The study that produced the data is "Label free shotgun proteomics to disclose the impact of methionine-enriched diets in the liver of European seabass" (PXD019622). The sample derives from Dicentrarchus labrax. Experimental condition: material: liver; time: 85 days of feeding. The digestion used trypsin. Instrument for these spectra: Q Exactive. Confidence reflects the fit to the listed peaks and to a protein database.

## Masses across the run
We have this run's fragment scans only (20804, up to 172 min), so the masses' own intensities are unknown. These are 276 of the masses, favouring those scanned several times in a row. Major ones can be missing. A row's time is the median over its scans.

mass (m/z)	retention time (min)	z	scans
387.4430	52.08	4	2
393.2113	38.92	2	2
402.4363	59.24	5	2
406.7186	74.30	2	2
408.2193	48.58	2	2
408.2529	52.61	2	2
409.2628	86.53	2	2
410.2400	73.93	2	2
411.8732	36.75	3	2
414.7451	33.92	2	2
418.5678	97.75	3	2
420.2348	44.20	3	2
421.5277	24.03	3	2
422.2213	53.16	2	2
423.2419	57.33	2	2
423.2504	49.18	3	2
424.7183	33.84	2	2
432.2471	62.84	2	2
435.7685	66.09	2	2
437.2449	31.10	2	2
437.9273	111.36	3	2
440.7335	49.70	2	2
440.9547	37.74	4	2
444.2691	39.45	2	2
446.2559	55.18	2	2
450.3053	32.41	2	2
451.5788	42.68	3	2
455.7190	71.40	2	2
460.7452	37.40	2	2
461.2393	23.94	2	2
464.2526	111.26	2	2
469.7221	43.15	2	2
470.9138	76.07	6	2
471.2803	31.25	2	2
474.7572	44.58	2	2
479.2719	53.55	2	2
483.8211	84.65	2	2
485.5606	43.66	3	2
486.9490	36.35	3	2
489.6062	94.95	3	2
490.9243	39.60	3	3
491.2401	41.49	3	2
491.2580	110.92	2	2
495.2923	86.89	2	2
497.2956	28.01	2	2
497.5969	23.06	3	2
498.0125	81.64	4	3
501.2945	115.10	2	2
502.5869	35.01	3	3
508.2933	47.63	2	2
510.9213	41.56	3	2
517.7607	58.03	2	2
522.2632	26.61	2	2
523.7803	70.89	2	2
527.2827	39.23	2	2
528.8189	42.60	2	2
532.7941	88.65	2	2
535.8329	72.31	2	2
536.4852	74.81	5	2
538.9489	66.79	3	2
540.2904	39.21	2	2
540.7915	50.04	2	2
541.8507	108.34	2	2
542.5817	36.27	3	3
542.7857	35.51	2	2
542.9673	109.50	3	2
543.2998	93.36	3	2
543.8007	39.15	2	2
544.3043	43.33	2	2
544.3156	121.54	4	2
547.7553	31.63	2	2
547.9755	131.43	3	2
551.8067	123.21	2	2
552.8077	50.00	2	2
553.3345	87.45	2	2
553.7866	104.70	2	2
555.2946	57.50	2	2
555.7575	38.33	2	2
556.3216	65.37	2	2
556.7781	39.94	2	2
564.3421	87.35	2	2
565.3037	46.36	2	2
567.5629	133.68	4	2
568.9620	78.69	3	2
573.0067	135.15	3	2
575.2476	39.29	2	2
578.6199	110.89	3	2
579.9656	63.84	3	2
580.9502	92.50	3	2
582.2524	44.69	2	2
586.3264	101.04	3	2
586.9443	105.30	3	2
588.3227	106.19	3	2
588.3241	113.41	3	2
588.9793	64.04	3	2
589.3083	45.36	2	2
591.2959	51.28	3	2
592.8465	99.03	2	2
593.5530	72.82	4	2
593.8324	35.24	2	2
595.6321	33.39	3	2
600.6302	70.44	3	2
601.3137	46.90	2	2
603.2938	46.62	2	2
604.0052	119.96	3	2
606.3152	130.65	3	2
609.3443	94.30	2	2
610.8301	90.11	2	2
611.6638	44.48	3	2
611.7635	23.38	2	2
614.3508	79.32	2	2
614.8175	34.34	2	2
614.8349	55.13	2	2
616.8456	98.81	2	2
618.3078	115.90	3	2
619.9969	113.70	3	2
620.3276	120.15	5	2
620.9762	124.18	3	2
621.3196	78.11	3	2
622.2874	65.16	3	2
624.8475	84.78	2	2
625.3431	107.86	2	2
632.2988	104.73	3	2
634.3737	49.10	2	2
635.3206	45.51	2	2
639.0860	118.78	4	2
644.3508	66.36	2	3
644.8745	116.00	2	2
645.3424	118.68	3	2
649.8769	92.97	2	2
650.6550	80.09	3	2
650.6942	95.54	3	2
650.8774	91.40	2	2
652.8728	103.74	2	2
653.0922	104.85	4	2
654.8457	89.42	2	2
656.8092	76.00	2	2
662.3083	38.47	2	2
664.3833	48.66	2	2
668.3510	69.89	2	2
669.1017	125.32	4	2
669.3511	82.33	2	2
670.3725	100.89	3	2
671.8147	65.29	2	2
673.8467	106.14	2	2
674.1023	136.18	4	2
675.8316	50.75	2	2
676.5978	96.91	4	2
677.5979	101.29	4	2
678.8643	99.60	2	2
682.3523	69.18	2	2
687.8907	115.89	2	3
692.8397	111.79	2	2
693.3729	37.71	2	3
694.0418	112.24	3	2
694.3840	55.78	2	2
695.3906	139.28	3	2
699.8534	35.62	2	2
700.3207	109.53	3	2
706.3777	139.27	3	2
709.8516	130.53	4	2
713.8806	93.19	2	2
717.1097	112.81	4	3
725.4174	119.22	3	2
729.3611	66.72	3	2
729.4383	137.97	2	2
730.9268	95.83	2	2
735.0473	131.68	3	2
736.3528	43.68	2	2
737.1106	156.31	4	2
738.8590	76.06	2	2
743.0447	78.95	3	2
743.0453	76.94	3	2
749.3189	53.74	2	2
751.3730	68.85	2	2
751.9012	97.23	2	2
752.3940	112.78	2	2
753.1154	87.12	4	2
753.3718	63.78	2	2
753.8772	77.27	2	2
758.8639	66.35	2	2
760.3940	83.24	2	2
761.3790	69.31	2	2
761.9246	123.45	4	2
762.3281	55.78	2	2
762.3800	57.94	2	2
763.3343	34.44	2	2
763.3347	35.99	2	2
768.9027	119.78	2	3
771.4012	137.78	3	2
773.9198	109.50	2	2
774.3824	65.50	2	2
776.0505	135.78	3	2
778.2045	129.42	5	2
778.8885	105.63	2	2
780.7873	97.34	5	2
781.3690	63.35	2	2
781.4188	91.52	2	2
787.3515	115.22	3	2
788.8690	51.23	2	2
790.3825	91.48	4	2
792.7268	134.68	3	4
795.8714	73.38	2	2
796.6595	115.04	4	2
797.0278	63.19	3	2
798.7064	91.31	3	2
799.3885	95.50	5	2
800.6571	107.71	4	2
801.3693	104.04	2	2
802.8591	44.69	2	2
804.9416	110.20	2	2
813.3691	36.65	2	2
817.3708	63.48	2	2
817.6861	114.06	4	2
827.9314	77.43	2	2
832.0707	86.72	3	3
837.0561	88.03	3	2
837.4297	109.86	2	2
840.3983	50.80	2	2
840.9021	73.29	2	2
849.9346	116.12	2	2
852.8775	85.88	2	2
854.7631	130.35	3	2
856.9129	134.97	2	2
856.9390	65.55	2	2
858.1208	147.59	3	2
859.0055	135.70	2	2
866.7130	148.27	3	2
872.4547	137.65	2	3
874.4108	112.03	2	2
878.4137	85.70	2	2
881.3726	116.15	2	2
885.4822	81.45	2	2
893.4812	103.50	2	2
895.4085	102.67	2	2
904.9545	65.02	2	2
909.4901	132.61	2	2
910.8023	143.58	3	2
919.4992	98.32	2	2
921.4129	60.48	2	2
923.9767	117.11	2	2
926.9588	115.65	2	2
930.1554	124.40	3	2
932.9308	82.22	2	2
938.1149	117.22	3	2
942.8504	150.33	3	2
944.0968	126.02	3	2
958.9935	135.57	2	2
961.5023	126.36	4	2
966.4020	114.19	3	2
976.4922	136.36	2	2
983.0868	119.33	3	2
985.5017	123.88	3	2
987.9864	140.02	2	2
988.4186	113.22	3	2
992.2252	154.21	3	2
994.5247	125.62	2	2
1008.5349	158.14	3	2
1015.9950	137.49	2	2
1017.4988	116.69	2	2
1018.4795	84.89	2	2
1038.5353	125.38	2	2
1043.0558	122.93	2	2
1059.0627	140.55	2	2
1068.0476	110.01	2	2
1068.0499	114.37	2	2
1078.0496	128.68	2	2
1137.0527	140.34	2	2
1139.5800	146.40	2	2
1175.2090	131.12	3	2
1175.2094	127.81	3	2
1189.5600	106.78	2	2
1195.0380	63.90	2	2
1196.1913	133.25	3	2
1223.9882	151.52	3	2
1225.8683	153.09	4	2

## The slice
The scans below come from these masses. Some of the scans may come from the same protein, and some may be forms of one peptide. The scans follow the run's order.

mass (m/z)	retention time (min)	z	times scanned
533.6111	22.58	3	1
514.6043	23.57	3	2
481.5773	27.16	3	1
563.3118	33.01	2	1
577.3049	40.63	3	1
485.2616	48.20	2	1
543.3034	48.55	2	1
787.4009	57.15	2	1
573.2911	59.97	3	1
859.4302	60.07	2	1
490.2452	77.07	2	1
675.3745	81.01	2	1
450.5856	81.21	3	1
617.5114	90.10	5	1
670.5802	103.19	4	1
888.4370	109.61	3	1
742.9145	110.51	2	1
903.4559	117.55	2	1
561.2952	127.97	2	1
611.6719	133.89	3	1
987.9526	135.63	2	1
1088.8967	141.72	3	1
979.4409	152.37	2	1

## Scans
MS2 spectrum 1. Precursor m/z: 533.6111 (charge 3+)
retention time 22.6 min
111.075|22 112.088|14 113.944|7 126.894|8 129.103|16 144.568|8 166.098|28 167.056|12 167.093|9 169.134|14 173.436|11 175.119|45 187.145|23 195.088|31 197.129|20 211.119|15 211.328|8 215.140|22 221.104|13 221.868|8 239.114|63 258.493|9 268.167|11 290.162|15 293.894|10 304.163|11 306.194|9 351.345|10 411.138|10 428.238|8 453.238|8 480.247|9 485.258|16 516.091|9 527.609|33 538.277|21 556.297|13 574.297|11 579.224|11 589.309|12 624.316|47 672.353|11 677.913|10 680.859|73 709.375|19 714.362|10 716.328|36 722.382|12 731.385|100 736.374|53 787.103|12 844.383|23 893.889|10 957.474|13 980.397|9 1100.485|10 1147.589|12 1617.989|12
Potential peptides:
1. HTITATLQC[Carbamidomethyl]AGNRR [90%]
From: Sulfite oxidase (suox, A0A8C4EDH6)
Ions assigned: R-NH3 immonium (112.088), y1 (175.119), int. TI-CO (187.145), int. TI-H2O (197.129), a2 (211.119), int. TI (215.140), b2-H2O (221.104), b2 (239.114), b6-H2O++ (304.163), y3-NH3 (428.238), y4-NH3 (485.258), parent-H2O+++ (527.609), y9++ (538.277), y5-NH3 (556.297), y11++ (624.316), y12-NH3++ (672.353), y12++ (680.859), y6-NH3 (716.328), y13-H2O++ (722.382), y13++ (731.385), y7-NH3 (844.383), y8-NH3 (957.474)

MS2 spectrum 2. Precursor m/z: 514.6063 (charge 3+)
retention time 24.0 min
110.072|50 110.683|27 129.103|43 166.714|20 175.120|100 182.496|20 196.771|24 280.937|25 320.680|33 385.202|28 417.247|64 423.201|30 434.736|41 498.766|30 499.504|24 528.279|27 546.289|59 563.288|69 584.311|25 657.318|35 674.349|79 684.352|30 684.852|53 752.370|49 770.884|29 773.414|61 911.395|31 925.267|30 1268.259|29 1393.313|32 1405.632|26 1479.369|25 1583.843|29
Potential peptides:
1. RRPTEEVQELER [99%]
From: PALM2 and AKAP2 fusion (A0A8C4F6H1)
Ions assigned: y1 (175.120), b5++ (320.680), b6++ (385.202), y3 (417.247), b7++ (434.736), b8++ (498.766), y4-H2O (528.279), y4 (546.289), b9++ (563.288), y5-NH3 (657.318), y5 (674.349), b11++ (684.352), b6-NH3 (752.370), y6 (773.414)

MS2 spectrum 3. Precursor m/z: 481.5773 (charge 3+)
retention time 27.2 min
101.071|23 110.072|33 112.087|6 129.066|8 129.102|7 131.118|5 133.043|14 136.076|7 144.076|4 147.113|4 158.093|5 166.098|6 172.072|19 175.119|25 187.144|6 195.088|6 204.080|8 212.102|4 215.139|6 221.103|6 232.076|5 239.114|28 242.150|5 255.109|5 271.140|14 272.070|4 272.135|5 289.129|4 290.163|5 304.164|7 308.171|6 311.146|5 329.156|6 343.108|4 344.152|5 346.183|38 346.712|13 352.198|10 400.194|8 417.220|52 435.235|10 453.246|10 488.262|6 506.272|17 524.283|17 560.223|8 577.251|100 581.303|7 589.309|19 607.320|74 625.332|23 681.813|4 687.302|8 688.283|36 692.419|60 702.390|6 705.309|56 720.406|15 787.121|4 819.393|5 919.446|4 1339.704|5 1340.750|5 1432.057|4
Potential peptides:
1. HTITATLQC[Carbamidomethyl]AGNR [99%]
From: Sulfite oxidase (suox, A0A8C4EDH6)
Ions assigned: Q immonium (101.071), H immonium (110.072), R-NH3 immonium (112.087), int. AG (129.066), C(cam) immonium (133.043), int. GN-CO (144.076), y1-NH3 (158.093), int. GN (172.072), y1 (175.119), int. TI-CO (187.144), int. C[Carbamidomethyl]A-CO (204.080), int. TI (215.139), b2-H2O (221.103), int. C[Carbamidomethyl]A (232.076), b2 (239.114), int. LQ (242.150), y2-NH3 (272.135), y5++ (289.129), b6-H2O++ (304.164), y3-NH3 (329.156), y3 (346.183), b3 (352.198), y4-NH3 (400.194), y4 (417.220), b4-H2O (435.235), b4 (453.246), b5-H2O (506.272), b5 (524.283), y5-NH3 (560.223), y5 (577.251), b6-H2O (607.320), b6 (625.332), y6-NH3 (688.283), y6 (705.309), b7-H2O (720.406), y8 (919.446)

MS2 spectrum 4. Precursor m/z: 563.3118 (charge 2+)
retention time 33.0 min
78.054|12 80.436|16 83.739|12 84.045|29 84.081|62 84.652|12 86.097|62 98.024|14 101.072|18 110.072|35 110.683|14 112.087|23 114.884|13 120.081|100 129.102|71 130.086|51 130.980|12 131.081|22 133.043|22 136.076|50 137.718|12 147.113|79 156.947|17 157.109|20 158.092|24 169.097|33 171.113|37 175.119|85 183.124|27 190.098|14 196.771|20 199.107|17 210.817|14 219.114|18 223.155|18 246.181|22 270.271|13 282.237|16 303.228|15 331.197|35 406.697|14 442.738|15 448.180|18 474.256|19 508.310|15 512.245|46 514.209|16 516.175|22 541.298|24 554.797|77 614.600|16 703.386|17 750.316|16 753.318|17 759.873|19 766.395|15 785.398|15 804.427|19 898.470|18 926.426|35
Potential peptides:
1. RAIYQATFR [98%]
From: Proteasome subunit beta (A0A8C4NR21)
Ions assigned: Q-NH3 immonium (84.045), L/I immonium (86.097), Q immonium (101.072), R-NH3 immonium (112.087), F immonium (120.081), Y immonium (136.076), y1-H2O (157.109), y1-NH3 (158.092), y1 (175.119), parent-NH3++ (554.797), b6 (703.386), y6 (785.398), b7 (804.427), y7 (898.470)

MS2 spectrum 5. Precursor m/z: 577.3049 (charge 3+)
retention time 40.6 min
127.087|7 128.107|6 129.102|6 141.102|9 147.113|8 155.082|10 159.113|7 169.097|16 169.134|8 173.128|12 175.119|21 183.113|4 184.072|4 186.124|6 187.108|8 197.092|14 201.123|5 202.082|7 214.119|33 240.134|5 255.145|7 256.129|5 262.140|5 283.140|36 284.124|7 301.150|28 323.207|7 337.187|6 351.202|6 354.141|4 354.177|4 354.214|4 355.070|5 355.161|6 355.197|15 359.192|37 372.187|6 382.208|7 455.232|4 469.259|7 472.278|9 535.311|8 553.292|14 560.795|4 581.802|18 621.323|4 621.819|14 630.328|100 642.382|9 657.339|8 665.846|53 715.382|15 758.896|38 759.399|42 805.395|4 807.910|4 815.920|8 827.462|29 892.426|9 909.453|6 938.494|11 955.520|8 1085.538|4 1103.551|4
Potential peptides:
1. VNSVAPGPVSGTEGFRR [99%]
From: Peroxisomal 2,4-dienoyl-CoA reductase [(3E)-enoyl-CoA-producing] (decr2, A0A8C4GJ35)
Ions assigned: int. PG-CO (127.087), int. AP-CO (141.102), int. PG (155.082), int. SV-CO (159.113), int. AP (169.097), y1 (175.119), int. NS-H2O (184.072), a2 (186.124), int. SV (187.108), b2-NH3 (197.092), int. NS (202.082), b2 (214.119), b3-H2O (283.140), b3-NH3 (284.124), b3 (301.150), int. PGPV (351.202), int. SVAP (355.197), int. NSVA (372.187), b4-H2O (382.208), y8++ (455.232), y4 (535.311), y10++ (553.292), y11++ (581.802), y12-H2O++ (621.323), y12-NH3++ (621.819), y12++ (630.328), y13-NH3++ (657.339), y13++ (665.846), y14++ (715.382), y15++ (758.896), y15++ iso1 (759.399), y7-NH3 (805.395), y16++ (815.920), y8-NH3 (892.426), y8 (909.453)

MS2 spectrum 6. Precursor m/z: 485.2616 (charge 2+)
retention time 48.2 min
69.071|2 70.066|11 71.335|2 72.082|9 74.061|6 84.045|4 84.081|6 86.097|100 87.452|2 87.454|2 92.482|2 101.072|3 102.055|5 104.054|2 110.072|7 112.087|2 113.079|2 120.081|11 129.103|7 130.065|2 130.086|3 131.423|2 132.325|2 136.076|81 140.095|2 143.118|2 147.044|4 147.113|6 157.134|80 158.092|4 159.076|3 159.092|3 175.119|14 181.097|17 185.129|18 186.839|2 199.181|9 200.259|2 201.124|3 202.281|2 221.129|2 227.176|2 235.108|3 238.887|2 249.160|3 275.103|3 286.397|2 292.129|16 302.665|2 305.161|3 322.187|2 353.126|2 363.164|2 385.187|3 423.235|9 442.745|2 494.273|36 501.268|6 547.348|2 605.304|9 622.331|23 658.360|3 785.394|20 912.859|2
Potential peptides:
1. AIYQATFR [99%]
From: Proteasome subunit beta (A0A8C4NR21)
Ions assigned: T immonium (74.061), Q-NH3 immonium (84.045), L/I immonium (86.097), Q immonium (101.072), R-NH3 immonium (112.087), F immonium (120.081), Y immonium (136.076), a2 (157.134), y1-NH3 (158.092), y1 (175.119), b2 (185.129), int. YQ (292.129), y5-H2O++ (302.665), y2-NH3 (305.161), y2 (322.187), int. YQA (363.164), y3 (423.235), y4 (494.273), y5-NH3 (605.304), y5 (622.331), y6 (785.394)

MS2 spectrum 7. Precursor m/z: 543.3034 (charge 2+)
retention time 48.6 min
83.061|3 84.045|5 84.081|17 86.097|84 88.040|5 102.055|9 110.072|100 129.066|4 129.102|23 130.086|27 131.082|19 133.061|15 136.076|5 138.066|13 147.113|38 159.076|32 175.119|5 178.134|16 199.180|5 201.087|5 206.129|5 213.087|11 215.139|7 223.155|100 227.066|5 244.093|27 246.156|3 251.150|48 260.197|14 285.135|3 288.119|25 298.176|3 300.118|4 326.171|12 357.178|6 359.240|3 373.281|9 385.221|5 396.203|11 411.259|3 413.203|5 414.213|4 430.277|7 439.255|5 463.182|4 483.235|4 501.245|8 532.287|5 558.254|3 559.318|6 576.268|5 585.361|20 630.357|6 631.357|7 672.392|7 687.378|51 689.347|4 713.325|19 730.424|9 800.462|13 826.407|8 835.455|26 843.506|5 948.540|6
Potential peptides:
1. HIYSPDLLK [99%]
From: Peroxisomal 2,4-dienoyl-CoA reductase [(3E)-enoyl-CoA-producing] (decr2, A0A8C4GJ35)
Ions assigned: K-NH3 immonium (84.081), L/I immonium (86.097), D immonium (88.040), H immonium (110.072), y1-H2O (129.102), y1-NH3 (130.086), Y immonium (136.076), y1 (147.113), int. PD (213.087), a2 (223.155), b2 (251.150), y2 (260.197), int. SPD (300.118), int. PDL (326.171), y3 (373.281), b3-H2O (396.203), int. SPDL (413.203), b3 (414.213), int. PDLL (439.255), int. YSPD (463.182), b4-H2O (483.235), b4 (501.245), y5 (585.361), y6 (672.392), b6 (713.325), b7 (826.407), y7 (835.455), y8 (948.540)
Likely co-fragmented peptide: SAEIGAEALAR, charge 2, m/z 544.29; its peaks: b2 (159.076), y1 (175.119), y2 (246.156), b3 (288.119), y3 (359.240), y4 (430.277), y5 (559.318), y6 (630.357), y7 (687.378), y8 (800.462)

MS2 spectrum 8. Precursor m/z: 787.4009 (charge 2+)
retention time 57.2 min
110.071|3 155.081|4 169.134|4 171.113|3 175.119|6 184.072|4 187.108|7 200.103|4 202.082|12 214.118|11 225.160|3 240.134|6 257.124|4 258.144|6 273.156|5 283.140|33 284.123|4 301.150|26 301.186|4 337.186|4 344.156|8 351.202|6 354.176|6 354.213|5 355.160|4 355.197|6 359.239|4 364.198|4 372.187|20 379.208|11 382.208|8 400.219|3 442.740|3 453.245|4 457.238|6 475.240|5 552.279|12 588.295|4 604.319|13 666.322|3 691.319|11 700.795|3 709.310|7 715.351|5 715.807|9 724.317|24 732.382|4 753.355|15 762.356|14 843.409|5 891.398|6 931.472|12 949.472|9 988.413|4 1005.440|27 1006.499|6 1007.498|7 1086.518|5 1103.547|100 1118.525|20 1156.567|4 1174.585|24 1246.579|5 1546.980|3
Compared with scan 5, the neutral mass is about 156.11 Da lighter. Shared peaks include scan 5's b2, b3 and y1. Shifted by that mass, divided by the ion's charge: that scan's y4 to 379.208 (y3 here), y8 to 753.355 (y7 here), y10++ to 475.240 (y9++ here), y12++ to 552.279 (y11++ here).
Potential peptides:
1. VNSVAPGPVSGTEGFR [99%]
From: Peroxisomal 2,4-dienoyl-CoA reductase [(3E)-enoyl-CoA-producing] (decr2, A0A8C4GJ35)
Ions assigned: int. PG (155.081), int. VA (171.113), y1 (175.119), int. NS-H2O (184.072), int. SV (187.108), int. NS (202.082), b2 (214.118), a3 (273.156), b3-H2O (283.140), b3-NH3 (284.123), b3 (301.150), int. PGPV (351.202), int. SVAP (355.197), int. NSVA (372.187), y3 (379.208), b4-H2O (382.208), b4 (400.219), b5-H2O (453.245), y9++ (475.240), y11++ (552.279), y6 (666.322), y7 (753.355), y9-H2O (931.472), y9 (949.472), y10 (1006.499), y10 iso1 (1007.498), y11-NH3 (1086.518), y11 (1103.547), y12-H2O (1156.567), y12 (1174.585)
Likely co-fragmented peptide: LSGAQINEAGC[Carbamidomethyl]DLAR, charge 2, m/z 787.88; its peaks: b3 (258.144), y3 (359.239), b5 (457.238), y6 (691.319), y7 (762.356), y8 (891.398), y9 (1005.440), y10 (1118.525), y11 (1246.579)

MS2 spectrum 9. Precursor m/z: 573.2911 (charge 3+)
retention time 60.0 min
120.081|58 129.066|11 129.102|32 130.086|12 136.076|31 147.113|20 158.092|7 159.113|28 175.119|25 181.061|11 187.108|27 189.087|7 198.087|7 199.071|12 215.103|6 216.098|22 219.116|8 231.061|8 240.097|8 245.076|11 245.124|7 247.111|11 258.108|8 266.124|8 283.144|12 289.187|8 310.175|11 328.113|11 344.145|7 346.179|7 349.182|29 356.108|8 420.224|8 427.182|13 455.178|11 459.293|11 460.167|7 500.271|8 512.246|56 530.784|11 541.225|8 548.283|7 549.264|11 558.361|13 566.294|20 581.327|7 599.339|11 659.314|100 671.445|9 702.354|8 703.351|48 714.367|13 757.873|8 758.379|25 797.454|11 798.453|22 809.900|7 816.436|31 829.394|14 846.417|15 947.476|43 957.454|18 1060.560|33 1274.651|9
Potential peptides:
1. VSQEDVLMLHQQYK [99%]
From: Proteasome subunit beta (A0A8C4NR21)
Ions assigned: y1-H2O (129.102), y1-NH3 (130.086), Y immonium (136.076), y1 (147.113), a2 (159.113), b2 (187.108), y2 (310.175), int. EDV (344.145), y3-H2O (420.224), b4-NH3 (427.182), int. SQED (460.167), y8++ (530.784), b5-H2O (541.225), y4-H2O (548.283), y4-NH3 (549.264), y4 (566.294), y11++ (702.354), y5 (703.351), y12-NH3++ (757.873), y13++ (809.900), y6 (816.436), y7 (947.476), y8 (1060.560), y10 (1274.651)

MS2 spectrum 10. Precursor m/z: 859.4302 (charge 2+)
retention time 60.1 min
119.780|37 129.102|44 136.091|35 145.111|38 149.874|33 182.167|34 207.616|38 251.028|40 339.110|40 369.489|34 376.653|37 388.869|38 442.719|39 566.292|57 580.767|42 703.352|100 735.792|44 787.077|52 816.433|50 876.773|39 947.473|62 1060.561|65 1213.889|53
Same neutral mass as scan 9, in a different charge state and at about the same time. Recurring here: that scan's y4, y5, y6, y7 and y8.
Potential peptides:
1. VSQEDVLMLHQQYK [90%]
From: Proteasome subunit beta (A0A8C4NR21)
Ions assigned: y1-H2O (129.102), y4 (566.292), y5 (703.352), y6 (816.433), y7 (947.473), y8 (1060.561)

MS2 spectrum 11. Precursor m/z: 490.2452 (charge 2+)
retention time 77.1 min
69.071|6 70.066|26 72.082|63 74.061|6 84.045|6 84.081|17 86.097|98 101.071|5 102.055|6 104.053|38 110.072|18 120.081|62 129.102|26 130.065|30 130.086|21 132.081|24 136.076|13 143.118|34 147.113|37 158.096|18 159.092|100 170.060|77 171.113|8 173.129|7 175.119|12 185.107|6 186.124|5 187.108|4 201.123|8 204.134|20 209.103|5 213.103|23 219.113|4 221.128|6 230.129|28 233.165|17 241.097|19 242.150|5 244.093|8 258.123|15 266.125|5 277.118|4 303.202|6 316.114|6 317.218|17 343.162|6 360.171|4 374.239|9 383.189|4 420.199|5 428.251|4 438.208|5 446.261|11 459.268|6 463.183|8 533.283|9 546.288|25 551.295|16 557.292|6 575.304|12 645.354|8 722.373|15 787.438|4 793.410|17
Potential peptides:
1. WAFEEGIK [90%]
From: Pre-mRNA-processing factor 39 (prpf39, A0A8C4D8E8)
Ions assigned: E-H2O immonium (84.045), K-NH3 immonium (84.081), L/I immonium (86.097), E immonium (102.055), F immonium (120.081), y1-H2O (129.102), y1-NH3 (130.086), y1 (147.113), W immonium (159.092), a2 (230.129), b2 (258.123), int. EEG (316.114), y3 (317.218), y4-H2O (428.251), y4 (446.261), int. FEEG (463.183), y5-H2O (557.292), y5 (575.304), y6 (722.373), y7 (793.410)
Likely co-fragmented peptide: AHGATIMAAVGDAVGK, charge 3, m/z 490.26; its peaks: y2 (204.134), b2 (209.103), b3 (266.125), y3 (303.202), y4 (374.239), b5 (438.208), y6 (546.288), b6 (551.295), y7 (645.354)

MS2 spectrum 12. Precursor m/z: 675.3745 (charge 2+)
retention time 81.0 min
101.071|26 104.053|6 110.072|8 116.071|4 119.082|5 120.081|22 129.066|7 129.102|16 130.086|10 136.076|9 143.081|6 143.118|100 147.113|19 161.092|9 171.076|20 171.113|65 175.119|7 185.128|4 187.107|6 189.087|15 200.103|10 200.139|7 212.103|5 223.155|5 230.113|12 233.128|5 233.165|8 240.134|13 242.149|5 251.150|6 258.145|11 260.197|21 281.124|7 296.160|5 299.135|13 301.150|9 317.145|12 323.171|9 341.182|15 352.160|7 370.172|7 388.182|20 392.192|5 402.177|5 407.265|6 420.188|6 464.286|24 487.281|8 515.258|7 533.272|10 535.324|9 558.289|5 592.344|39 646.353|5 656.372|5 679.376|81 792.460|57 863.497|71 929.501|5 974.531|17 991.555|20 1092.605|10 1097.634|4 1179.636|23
Potential peptides:
1. AVSTQALSGAGFLK [99%]
From: Sorting nexin-1 (snx1a, A0A8C4IS51)
Ions assigned: Q immonium (101.071), F immonium (120.081), int. GA (129.066), y1-H2O (129.102), y1-NH3 (130.086), a2 (143.118), y1 (147.113), int. ST-CO (161.092), int. ST-H2O (171.076), b2 (171.113), int. AL (185.128), int. VS (187.107), int. ST (189.087), int. QA (200.103), int. TQ-H2O (212.103), int. TQ (230.113), b3-H2O (240.134), b3 (258.145), y2 (260.197), int. STQ-H2O (299.135), int. TQA (301.150), int. STQ (317.145), b4-H2O (341.182), int. STQA (388.182), y3 (407.265), y4 (464.286), y10-H2O++ (487.281), y5 (535.324), b6 (558.289), y6 (592.344), y7 (679.376), y8 (792.460), y9 (863.497), y10-NH3 (974.531), y10 (991.555), y11 (1092.605), y12 (1179.636)

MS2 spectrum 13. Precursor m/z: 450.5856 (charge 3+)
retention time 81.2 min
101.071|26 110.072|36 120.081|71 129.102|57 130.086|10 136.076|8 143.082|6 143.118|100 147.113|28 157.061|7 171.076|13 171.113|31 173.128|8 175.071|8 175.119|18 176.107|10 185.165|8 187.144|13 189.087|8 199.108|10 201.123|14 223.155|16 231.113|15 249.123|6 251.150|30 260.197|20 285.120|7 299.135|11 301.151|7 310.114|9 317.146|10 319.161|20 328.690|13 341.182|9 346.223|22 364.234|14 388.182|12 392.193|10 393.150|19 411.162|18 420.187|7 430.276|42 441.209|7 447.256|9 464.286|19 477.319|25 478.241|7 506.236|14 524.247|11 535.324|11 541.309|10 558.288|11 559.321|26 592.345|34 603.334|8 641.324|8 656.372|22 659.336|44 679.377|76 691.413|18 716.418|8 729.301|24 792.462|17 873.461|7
The same neutral mass as scan 12, in a different charge state and at about the same time. Recurring here: scan 12's b6, y1, y2, y4, y5, y6, y7 and y8.
Potential peptides:
1. AVSTQALSGAGFLK [99%]
From: Sorting nexin-1 (snx1a, A0A8C4IS51)
Ions assigned: Q immonium (101.071), F immonium (120.081), y1-H2O (129.102), y1-NH3 (130.086), a2 (143.118), y1 (147.113), b2 (171.113), y2 (260.197), int. STQ-H2O (299.135), int. TQA (301.151), int. STQ (317.146), b4-H2O (341.182), int. STQA (388.182), y4-NH3 (447.256), y4 (464.286), y5 (535.324), b6 (558.288), y6 (592.345), y7 (679.377), y8 (792.462)

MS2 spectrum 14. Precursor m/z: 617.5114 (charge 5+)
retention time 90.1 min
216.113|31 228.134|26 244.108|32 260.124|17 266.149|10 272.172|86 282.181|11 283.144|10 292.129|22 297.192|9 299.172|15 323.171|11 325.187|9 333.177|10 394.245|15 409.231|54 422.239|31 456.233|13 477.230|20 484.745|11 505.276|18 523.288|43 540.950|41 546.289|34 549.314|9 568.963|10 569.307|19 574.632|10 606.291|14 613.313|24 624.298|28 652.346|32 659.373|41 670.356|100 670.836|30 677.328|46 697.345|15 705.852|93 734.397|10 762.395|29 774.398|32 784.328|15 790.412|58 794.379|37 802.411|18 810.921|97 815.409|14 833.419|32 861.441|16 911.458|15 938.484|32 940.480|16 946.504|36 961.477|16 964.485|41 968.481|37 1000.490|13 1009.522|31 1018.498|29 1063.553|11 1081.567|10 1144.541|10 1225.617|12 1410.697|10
Potential peptides: no reliable match

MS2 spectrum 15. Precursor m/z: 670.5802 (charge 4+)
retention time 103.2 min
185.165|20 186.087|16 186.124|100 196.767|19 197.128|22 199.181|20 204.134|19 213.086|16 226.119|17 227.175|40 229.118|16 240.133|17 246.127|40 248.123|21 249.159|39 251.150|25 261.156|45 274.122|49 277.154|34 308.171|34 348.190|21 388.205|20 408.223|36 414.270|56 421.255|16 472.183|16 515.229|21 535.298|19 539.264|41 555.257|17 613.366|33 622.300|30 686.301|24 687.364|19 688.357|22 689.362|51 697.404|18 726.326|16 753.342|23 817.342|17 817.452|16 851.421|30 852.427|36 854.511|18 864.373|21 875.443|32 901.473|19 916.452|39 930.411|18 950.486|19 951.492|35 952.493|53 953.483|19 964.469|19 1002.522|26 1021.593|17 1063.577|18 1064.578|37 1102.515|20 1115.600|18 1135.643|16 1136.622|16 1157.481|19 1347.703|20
Potential peptides:
1. AMGKPVQYIAVHINPDQMM[Oxidation]MFGGK [65%]
2. AMGKPVQYIAVHINPDQMMM[Oxidation]FGGK [20%]
Positional isomers that this scan does not fully resolve.
From: Macrophage migration inhibitory factor (mif, E1UJ68)
Ions assigned (best match): y2-H2O (186.124), y2 (204.134), y3 (261.156), b4 (388.205), y4 (408.223), y5 (539.264), y6-CH4SO (622.300), y6 (686.301), y7-CH4SO (753.342), y7 (817.342), b8 (875.443), y10 (1157.481)

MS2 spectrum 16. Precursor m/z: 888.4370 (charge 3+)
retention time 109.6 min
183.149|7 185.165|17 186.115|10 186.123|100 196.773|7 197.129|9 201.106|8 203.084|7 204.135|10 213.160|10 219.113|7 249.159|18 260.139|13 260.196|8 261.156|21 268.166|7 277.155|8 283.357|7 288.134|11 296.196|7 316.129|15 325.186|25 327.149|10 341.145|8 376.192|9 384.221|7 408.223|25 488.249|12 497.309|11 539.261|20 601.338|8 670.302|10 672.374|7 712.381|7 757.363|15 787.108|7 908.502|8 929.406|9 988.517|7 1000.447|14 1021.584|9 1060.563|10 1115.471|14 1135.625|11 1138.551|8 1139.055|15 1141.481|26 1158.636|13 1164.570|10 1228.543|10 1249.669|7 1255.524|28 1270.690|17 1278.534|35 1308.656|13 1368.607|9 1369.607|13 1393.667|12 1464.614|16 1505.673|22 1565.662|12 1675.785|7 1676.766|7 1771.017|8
Potential peptides:
1. AMGKPVQYIAVHINPDQMMMFGGK [99%]
From: Macrophage migration inhibitory factor (mif, E1UJ68)
Ions assigned: y2-H2O (186.123), b2 (203.084), y2 (204.135), y3 (261.156), int. PVQ (325.186), y6-NH3++ (327.149), int. PDQ (341.145), y4 (408.223), int. PVQY (488.249), y5 (539.261), y6 (670.302), int. PVQYIA (672.374), b7 (712.381), y8 (929.406), b9 (988.517), y20++ (1138.551), y20++ iso1 (1139.055), y10 (1141.481), b11 (1158.636), y11 (1255.524), y12 (1368.607), y12 iso1 (1369.607), y13 (1505.673), y15 (1675.785)

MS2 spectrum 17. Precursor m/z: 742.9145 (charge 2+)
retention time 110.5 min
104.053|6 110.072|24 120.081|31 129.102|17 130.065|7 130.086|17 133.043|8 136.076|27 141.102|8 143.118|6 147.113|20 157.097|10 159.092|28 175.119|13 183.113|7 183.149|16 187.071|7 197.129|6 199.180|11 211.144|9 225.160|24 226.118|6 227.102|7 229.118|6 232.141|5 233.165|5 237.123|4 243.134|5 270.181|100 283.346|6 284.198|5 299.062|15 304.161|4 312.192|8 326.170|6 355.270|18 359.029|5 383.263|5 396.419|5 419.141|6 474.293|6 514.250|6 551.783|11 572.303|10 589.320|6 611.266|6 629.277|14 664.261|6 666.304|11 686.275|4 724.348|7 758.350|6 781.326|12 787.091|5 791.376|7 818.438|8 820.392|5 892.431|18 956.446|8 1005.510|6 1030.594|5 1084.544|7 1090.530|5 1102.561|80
Potential peptides:
1. VGLIPLTSDDIVDK [99%]
From: DNA-directed RNA polymerase II subunit RPB3 (A0A8C4ESS9)
Ions assigned: a2 (129.102), y1-NH3 (130.086), y1 (147.113), b2 (157.097), int. IP-CO (183.149), int. IP (211.144), int. DI (229.118), b3 (270.181), int. GLI (284.198), int. PLT (312.192), a4 (355.270), b4 (383.263), int. TSDD (419.141), y4 (474.293), int. PLTSD (514.250), y10++ (551.783), y5 (589.320), int. PLTSDD (629.277), y7 (791.376), y8 (892.431), y9 (1005.510), y10-H2O (1084.544), y10 (1102.561)

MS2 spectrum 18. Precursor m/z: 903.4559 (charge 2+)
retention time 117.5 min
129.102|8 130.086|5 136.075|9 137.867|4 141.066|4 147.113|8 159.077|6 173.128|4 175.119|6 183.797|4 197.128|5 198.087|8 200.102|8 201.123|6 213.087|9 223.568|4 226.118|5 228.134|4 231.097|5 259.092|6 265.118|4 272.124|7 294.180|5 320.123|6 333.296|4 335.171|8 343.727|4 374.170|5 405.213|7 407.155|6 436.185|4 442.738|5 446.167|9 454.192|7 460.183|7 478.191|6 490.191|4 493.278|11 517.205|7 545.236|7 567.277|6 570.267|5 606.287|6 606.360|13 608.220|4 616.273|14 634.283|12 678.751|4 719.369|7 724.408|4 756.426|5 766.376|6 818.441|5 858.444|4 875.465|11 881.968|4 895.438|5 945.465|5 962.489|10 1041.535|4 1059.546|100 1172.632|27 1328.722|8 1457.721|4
Potential peptides:
1. ASGFDGVLPSGPDIAQFK [99%]
From: ADP-ribosylation factor GTPase-activating protein 2 (arfgap2, A0A8C4EQ07)
Ions assigned: y1-H2O (129.102), y1-NH3 (130.086), b2-H2O (141.066), y1 (147.113), b2 (159.077), b3-H2O (198.087), int. AQ (200.102), int. PD (213.087), int. DGV (272.124), y2 (294.180), int. GFD (320.123), y3-NH3 (405.213), int. SGFD (407.155), int. PSGPD (454.192), b5-H2O (460.183), b5 (478.191), y4 (493.278), b6-H2O (517.205), int. PSGPDI (567.277), a7 (606.287), y5 (606.360), b7-H2O (616.273), b7 (634.283), y7 (818.441), y8 (875.465), y9-NH3 (945.465), y9 (962.489), y10-H2O (1041.535), y10 (1059.546), y11 (1172.632), y13 (1328.722)

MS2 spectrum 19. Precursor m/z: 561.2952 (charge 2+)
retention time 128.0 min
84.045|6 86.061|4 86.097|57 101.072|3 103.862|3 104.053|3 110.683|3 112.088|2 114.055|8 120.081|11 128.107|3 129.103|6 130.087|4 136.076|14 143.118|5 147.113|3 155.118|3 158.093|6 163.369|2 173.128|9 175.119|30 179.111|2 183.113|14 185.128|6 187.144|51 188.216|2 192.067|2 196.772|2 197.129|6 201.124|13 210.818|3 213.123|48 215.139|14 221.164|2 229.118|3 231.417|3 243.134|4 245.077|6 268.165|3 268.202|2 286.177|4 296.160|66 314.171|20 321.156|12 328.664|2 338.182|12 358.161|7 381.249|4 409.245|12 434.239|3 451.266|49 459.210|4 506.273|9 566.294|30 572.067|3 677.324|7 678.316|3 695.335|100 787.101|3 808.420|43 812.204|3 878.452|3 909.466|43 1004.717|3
Potential peptides:
1. [Acetyl]-AVTIEDLYR [99%]
From: Apoptosis inhibitor 5 (api5, A0A8C4DX18)
Ions assigned: E-H2O immonium (84.045), a1 (86.061), L/I immonium (86.097), R-NH3 immonium (112.088), b1 (114.055), Y immonium (136.076), y1-NH3 (158.093), int. VT-CO (173.128), y1 (175.119), int. VT-H2O (183.113), a2 (185.128), int. TI-CO (187.144), int. TI-H2O (197.129), int. VT (201.124), b2 (213.123), int. TI (215.139), int. DL (229.118), int. IE (243.134), int. ED (245.077), a3 (286.177), b3-H2O (296.160), b3 (314.171), y2-NH3 (321.156), y2 (338.182), int. IED (358.161), b4-H2O (409.245), y3-NH3 (434.239), y3 (451.266), int. TIED (459.210), y4 (566.294), y5-H2O (677.324), y5 (695.335), y6 (808.420), y7 (909.466)

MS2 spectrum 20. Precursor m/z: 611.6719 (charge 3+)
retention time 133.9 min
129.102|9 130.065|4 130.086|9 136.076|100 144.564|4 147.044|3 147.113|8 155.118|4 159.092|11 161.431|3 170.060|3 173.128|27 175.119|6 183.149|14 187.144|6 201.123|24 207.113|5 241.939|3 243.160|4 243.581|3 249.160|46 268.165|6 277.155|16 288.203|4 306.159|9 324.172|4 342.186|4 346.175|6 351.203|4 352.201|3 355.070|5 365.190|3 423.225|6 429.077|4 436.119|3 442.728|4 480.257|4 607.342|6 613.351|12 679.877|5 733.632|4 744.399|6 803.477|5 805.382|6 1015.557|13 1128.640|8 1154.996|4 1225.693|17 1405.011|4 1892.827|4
Potential peptides:
1. YLSIMPLGTIHAIFEK [99%]
From: Oxysterol-binding protein (LOC127379171, A0A8C4EDV9)
Ions assigned: y1-H2O (129.102), y1-NH3 (130.086), Y immonium (136.076), y1 (147.113), int. LS-CO (173.128), int. LS (201.123), a2 (249.160), int. PLG (268.165), b2 (277.155), int. IMP (342.186), b3-H2O (346.175), y3 (423.225), y5 (607.342), y11++ (613.351), y6 (744.399), y9 (1015.557), y10 (1128.640), y11 (1225.693)

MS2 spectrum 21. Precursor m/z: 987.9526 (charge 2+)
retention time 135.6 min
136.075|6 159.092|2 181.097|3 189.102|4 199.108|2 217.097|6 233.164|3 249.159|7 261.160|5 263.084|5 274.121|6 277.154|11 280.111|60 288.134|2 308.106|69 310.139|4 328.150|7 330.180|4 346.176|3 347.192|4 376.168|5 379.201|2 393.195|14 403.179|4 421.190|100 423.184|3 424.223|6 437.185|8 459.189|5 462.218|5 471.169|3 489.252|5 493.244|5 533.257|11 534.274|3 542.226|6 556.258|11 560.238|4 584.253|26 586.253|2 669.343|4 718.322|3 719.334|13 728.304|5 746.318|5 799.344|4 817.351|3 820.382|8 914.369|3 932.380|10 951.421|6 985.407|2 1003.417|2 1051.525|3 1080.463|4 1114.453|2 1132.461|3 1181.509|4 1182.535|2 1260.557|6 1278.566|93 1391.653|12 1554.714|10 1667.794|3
Potential peptides:
1. C[Carbamidomethyl]FIYIPTEMTWADAEK [99%]
From: C-lectin-B (CLB, C6ETM6)
Ions assigned: Y immonium (136.075), W immonium (159.092), int. PT-H2O (181.097), int. PT (199.108), int. FI-CO (233.164), int. IY-CO (249.159), int. FI (261.160), int. IY (277.154), a2 (280.111), int. TW (288.134), b2 (308.106), int. PTE-H2O (310.139), int. PTE (328.150), y3 (347.192), a3 (393.195), b3-H2O (403.179), b3 (421.190), int. FIY (424.223), int. PTEM (459.189), y4 (462.218), y5 (533.257), a4 (556.258), int. PTEMT (560.238), b4 (584.253), y6 (719.334), int. PTEMTW (746.318), y7 (820.382), y8 (951.421), y9 (1080.463), y10 (1181.509), y11-H2O (1260.557), y11 (1278.566), y12 (1391.653), y13 (1554.714), y14 (1667.794)

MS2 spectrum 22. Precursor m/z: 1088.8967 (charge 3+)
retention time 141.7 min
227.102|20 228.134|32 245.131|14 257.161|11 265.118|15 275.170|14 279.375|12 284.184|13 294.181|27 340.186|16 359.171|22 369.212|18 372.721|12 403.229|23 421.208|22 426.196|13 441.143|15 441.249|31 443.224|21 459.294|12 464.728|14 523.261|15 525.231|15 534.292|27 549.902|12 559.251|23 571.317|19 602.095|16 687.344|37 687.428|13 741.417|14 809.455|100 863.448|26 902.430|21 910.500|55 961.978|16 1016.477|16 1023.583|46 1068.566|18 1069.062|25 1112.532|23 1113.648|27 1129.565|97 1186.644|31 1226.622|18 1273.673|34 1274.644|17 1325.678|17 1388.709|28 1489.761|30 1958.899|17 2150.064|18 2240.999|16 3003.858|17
Potential peptides:
1. INSQKPFNAEPPPELLTDSYITPSAIFFK [99%]
From: Sulfite oxidase (suox, A0A8C4EDH6)
Ions assigned: int. EP (227.102), b2 (228.134), int. QK (257.161), y2 (294.181), int. PEL (340.186), int. PFN (359.171), int. PSAI (369.212), int. EPPP (421.208), b4-NH3 (426.196), y3 (441.249), b4 (443.224), int. PPPEL (534.292), int. PFNAE (559.251), b5 (571.317), y7 (809.455), y8 (910.500), y9 (1023.583), y19++ (1068.566), y19++ iso1 (1069.062), b10-NH3 (1112.532), b10 (1129.565), y10 (1186.644), b11 (1226.622), y11 (1273.673), y12 (1388.709), y13 (1489.761)

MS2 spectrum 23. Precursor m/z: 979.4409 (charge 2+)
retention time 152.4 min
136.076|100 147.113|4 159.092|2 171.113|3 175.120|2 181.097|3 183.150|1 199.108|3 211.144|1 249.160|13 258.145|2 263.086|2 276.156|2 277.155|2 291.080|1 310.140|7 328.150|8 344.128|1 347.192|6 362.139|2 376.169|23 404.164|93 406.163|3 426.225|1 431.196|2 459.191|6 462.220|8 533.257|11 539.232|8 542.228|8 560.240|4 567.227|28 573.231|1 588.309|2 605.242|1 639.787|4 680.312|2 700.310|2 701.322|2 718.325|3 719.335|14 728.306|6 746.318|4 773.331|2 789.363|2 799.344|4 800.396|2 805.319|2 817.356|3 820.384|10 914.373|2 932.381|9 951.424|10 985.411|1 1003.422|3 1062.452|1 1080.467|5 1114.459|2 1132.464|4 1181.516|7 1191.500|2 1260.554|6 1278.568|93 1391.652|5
Against scan 21, the neutral mass is about 17.02 Da lighter. Shared peaks include that scan's y5, y6, y7, y8, y9, y10, y11 and y12. Moved by the same mass: that scan's b2 to 291.080, b3 to 404.164, b4 to 567.227.
Potential peptides:
1. C[Pyro-carbamidomethyl]FIYIPTEMTWADAEK [75%]
From: C-lectin-B (CLB, C6ETM6), if the peptide is right
Ions assigned: Y immonium (136.076), y1 (147.113), W immonium (159.092), int. PT-CO (171.113), int. PT-H2O (181.097), int. IP-CO (183.150), int. PT (199.108), int. IP (211.144), int. IY-CO (249.160), y2-H2O (258.145), a2 (263.086), y2 (276.156), int. IY (277.155), b2 (291.080), int. PTE-H2O (310.140), int. PTE (328.150), int. TEM-H2O (344.128), y3 (347.192), int. TEM (362.139), a3 (376.169), b3 (404.164), int. PTEM (459.191), y4 (462.220), y5 (533.257), a4 (539.232), int. PTEMT (560.240), b4 (567.227), y11++ (639.787), b5 (680.312), y6-H2O (701.322), y6 (719.335), int. PTEMTW (746.318), y7 (820.384), y8 (951.424), y9-H2O (1062.452), y9 (1080.467), y10 (1181.516), y11-H2O (1260.554), y11 (1278.568), y12 (1391.652)

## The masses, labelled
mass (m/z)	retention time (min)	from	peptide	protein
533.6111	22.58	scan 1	HTITATLQC[Carbamidomethyl]AGNRR	suox
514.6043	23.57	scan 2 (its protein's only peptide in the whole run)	RRPTEEVQELER	PALM2 and AKAP2 fusion (A0A8C4F6H1) (rests on one peptide)
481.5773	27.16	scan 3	HTITATLQC[Carbamidomethyl]AGNR	suox
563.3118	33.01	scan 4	RAIYQATFR	Proteasome subunit beta (A0A8C4NR21)
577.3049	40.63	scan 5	VNSVAPGPVSGTEGFRR	decr2
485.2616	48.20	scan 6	AIYQATFR	Proteasome subunit beta (A0A8C4NR21)
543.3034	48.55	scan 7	HIYSPDLLK	decr2
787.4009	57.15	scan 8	VNSVAPGPVSGTEGFR	decr2
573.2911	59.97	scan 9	VSQEDVLMLHQQYK	Proteasome subunit beta (A0A8C4NR21)
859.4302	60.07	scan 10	VSQEDVLMLHQQYK	Proteasome subunit beta (A0A8C4NR21)
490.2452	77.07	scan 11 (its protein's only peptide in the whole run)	WAFEEGIK	prpf39 (rests on one peptide)
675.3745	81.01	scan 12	AVSTQALSGAGFLK	snx1a
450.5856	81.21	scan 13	AVSTQALSGAGFLK	snx1a
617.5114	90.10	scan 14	unknown	-
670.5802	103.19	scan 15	AMGKPVQYIAVHINPDQMM[Oxidation]MFGGK (site uncertain)	mif
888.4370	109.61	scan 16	AMGKPVQYIAVHINPDQMMMFGGK	mif
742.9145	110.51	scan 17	VGLIPLTSDDIVDK	DNA-directed RNA polymerase II subunit RPB3 (A0A8C4ESS9)
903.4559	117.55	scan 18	ASGFDGVLPSGPDIAQFK	arfgap2
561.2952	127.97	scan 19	[Acetyl]-AVTIEDLYR	api5
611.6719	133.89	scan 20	YLSIMPLGTIHAIFEK	Oxysterol-binding protein (A0A8C4EDV9)
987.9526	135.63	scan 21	C[Carbamidomethyl]FIYIPTEMTWADAEK	CLB
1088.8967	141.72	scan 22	INSQKPFNAEPPPELLTDSYITPSAIFFK	suox
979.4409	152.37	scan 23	C[Pyro-carbamidomethyl]FIYIPTEMTWADAEK (uncertain)	CLB, if the peptide is right

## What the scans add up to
- Scans 1, 3 and 22: 3 peptides of Sulfite oxidase (suox, A0A8C4EDH6). These scans cover residues 198-226 and 266-279 of its 572 residues.
- Scans 4, 6, 9 and 10: 3 peptides of Proteasome subunit beta (A0A8C4NR21). These scans cover residues 244-252 and 273-286 of its 289 residues.
- Scans 5, 7 and 8: 3 peptides of Peroxisomal 2,4-dienoyl-CoA reductase [(3E)-enoyl-CoA-producing] (decr2, A0A8C4GJ35). These scans cover residues 26-34 and 210-226 of its 300 residues.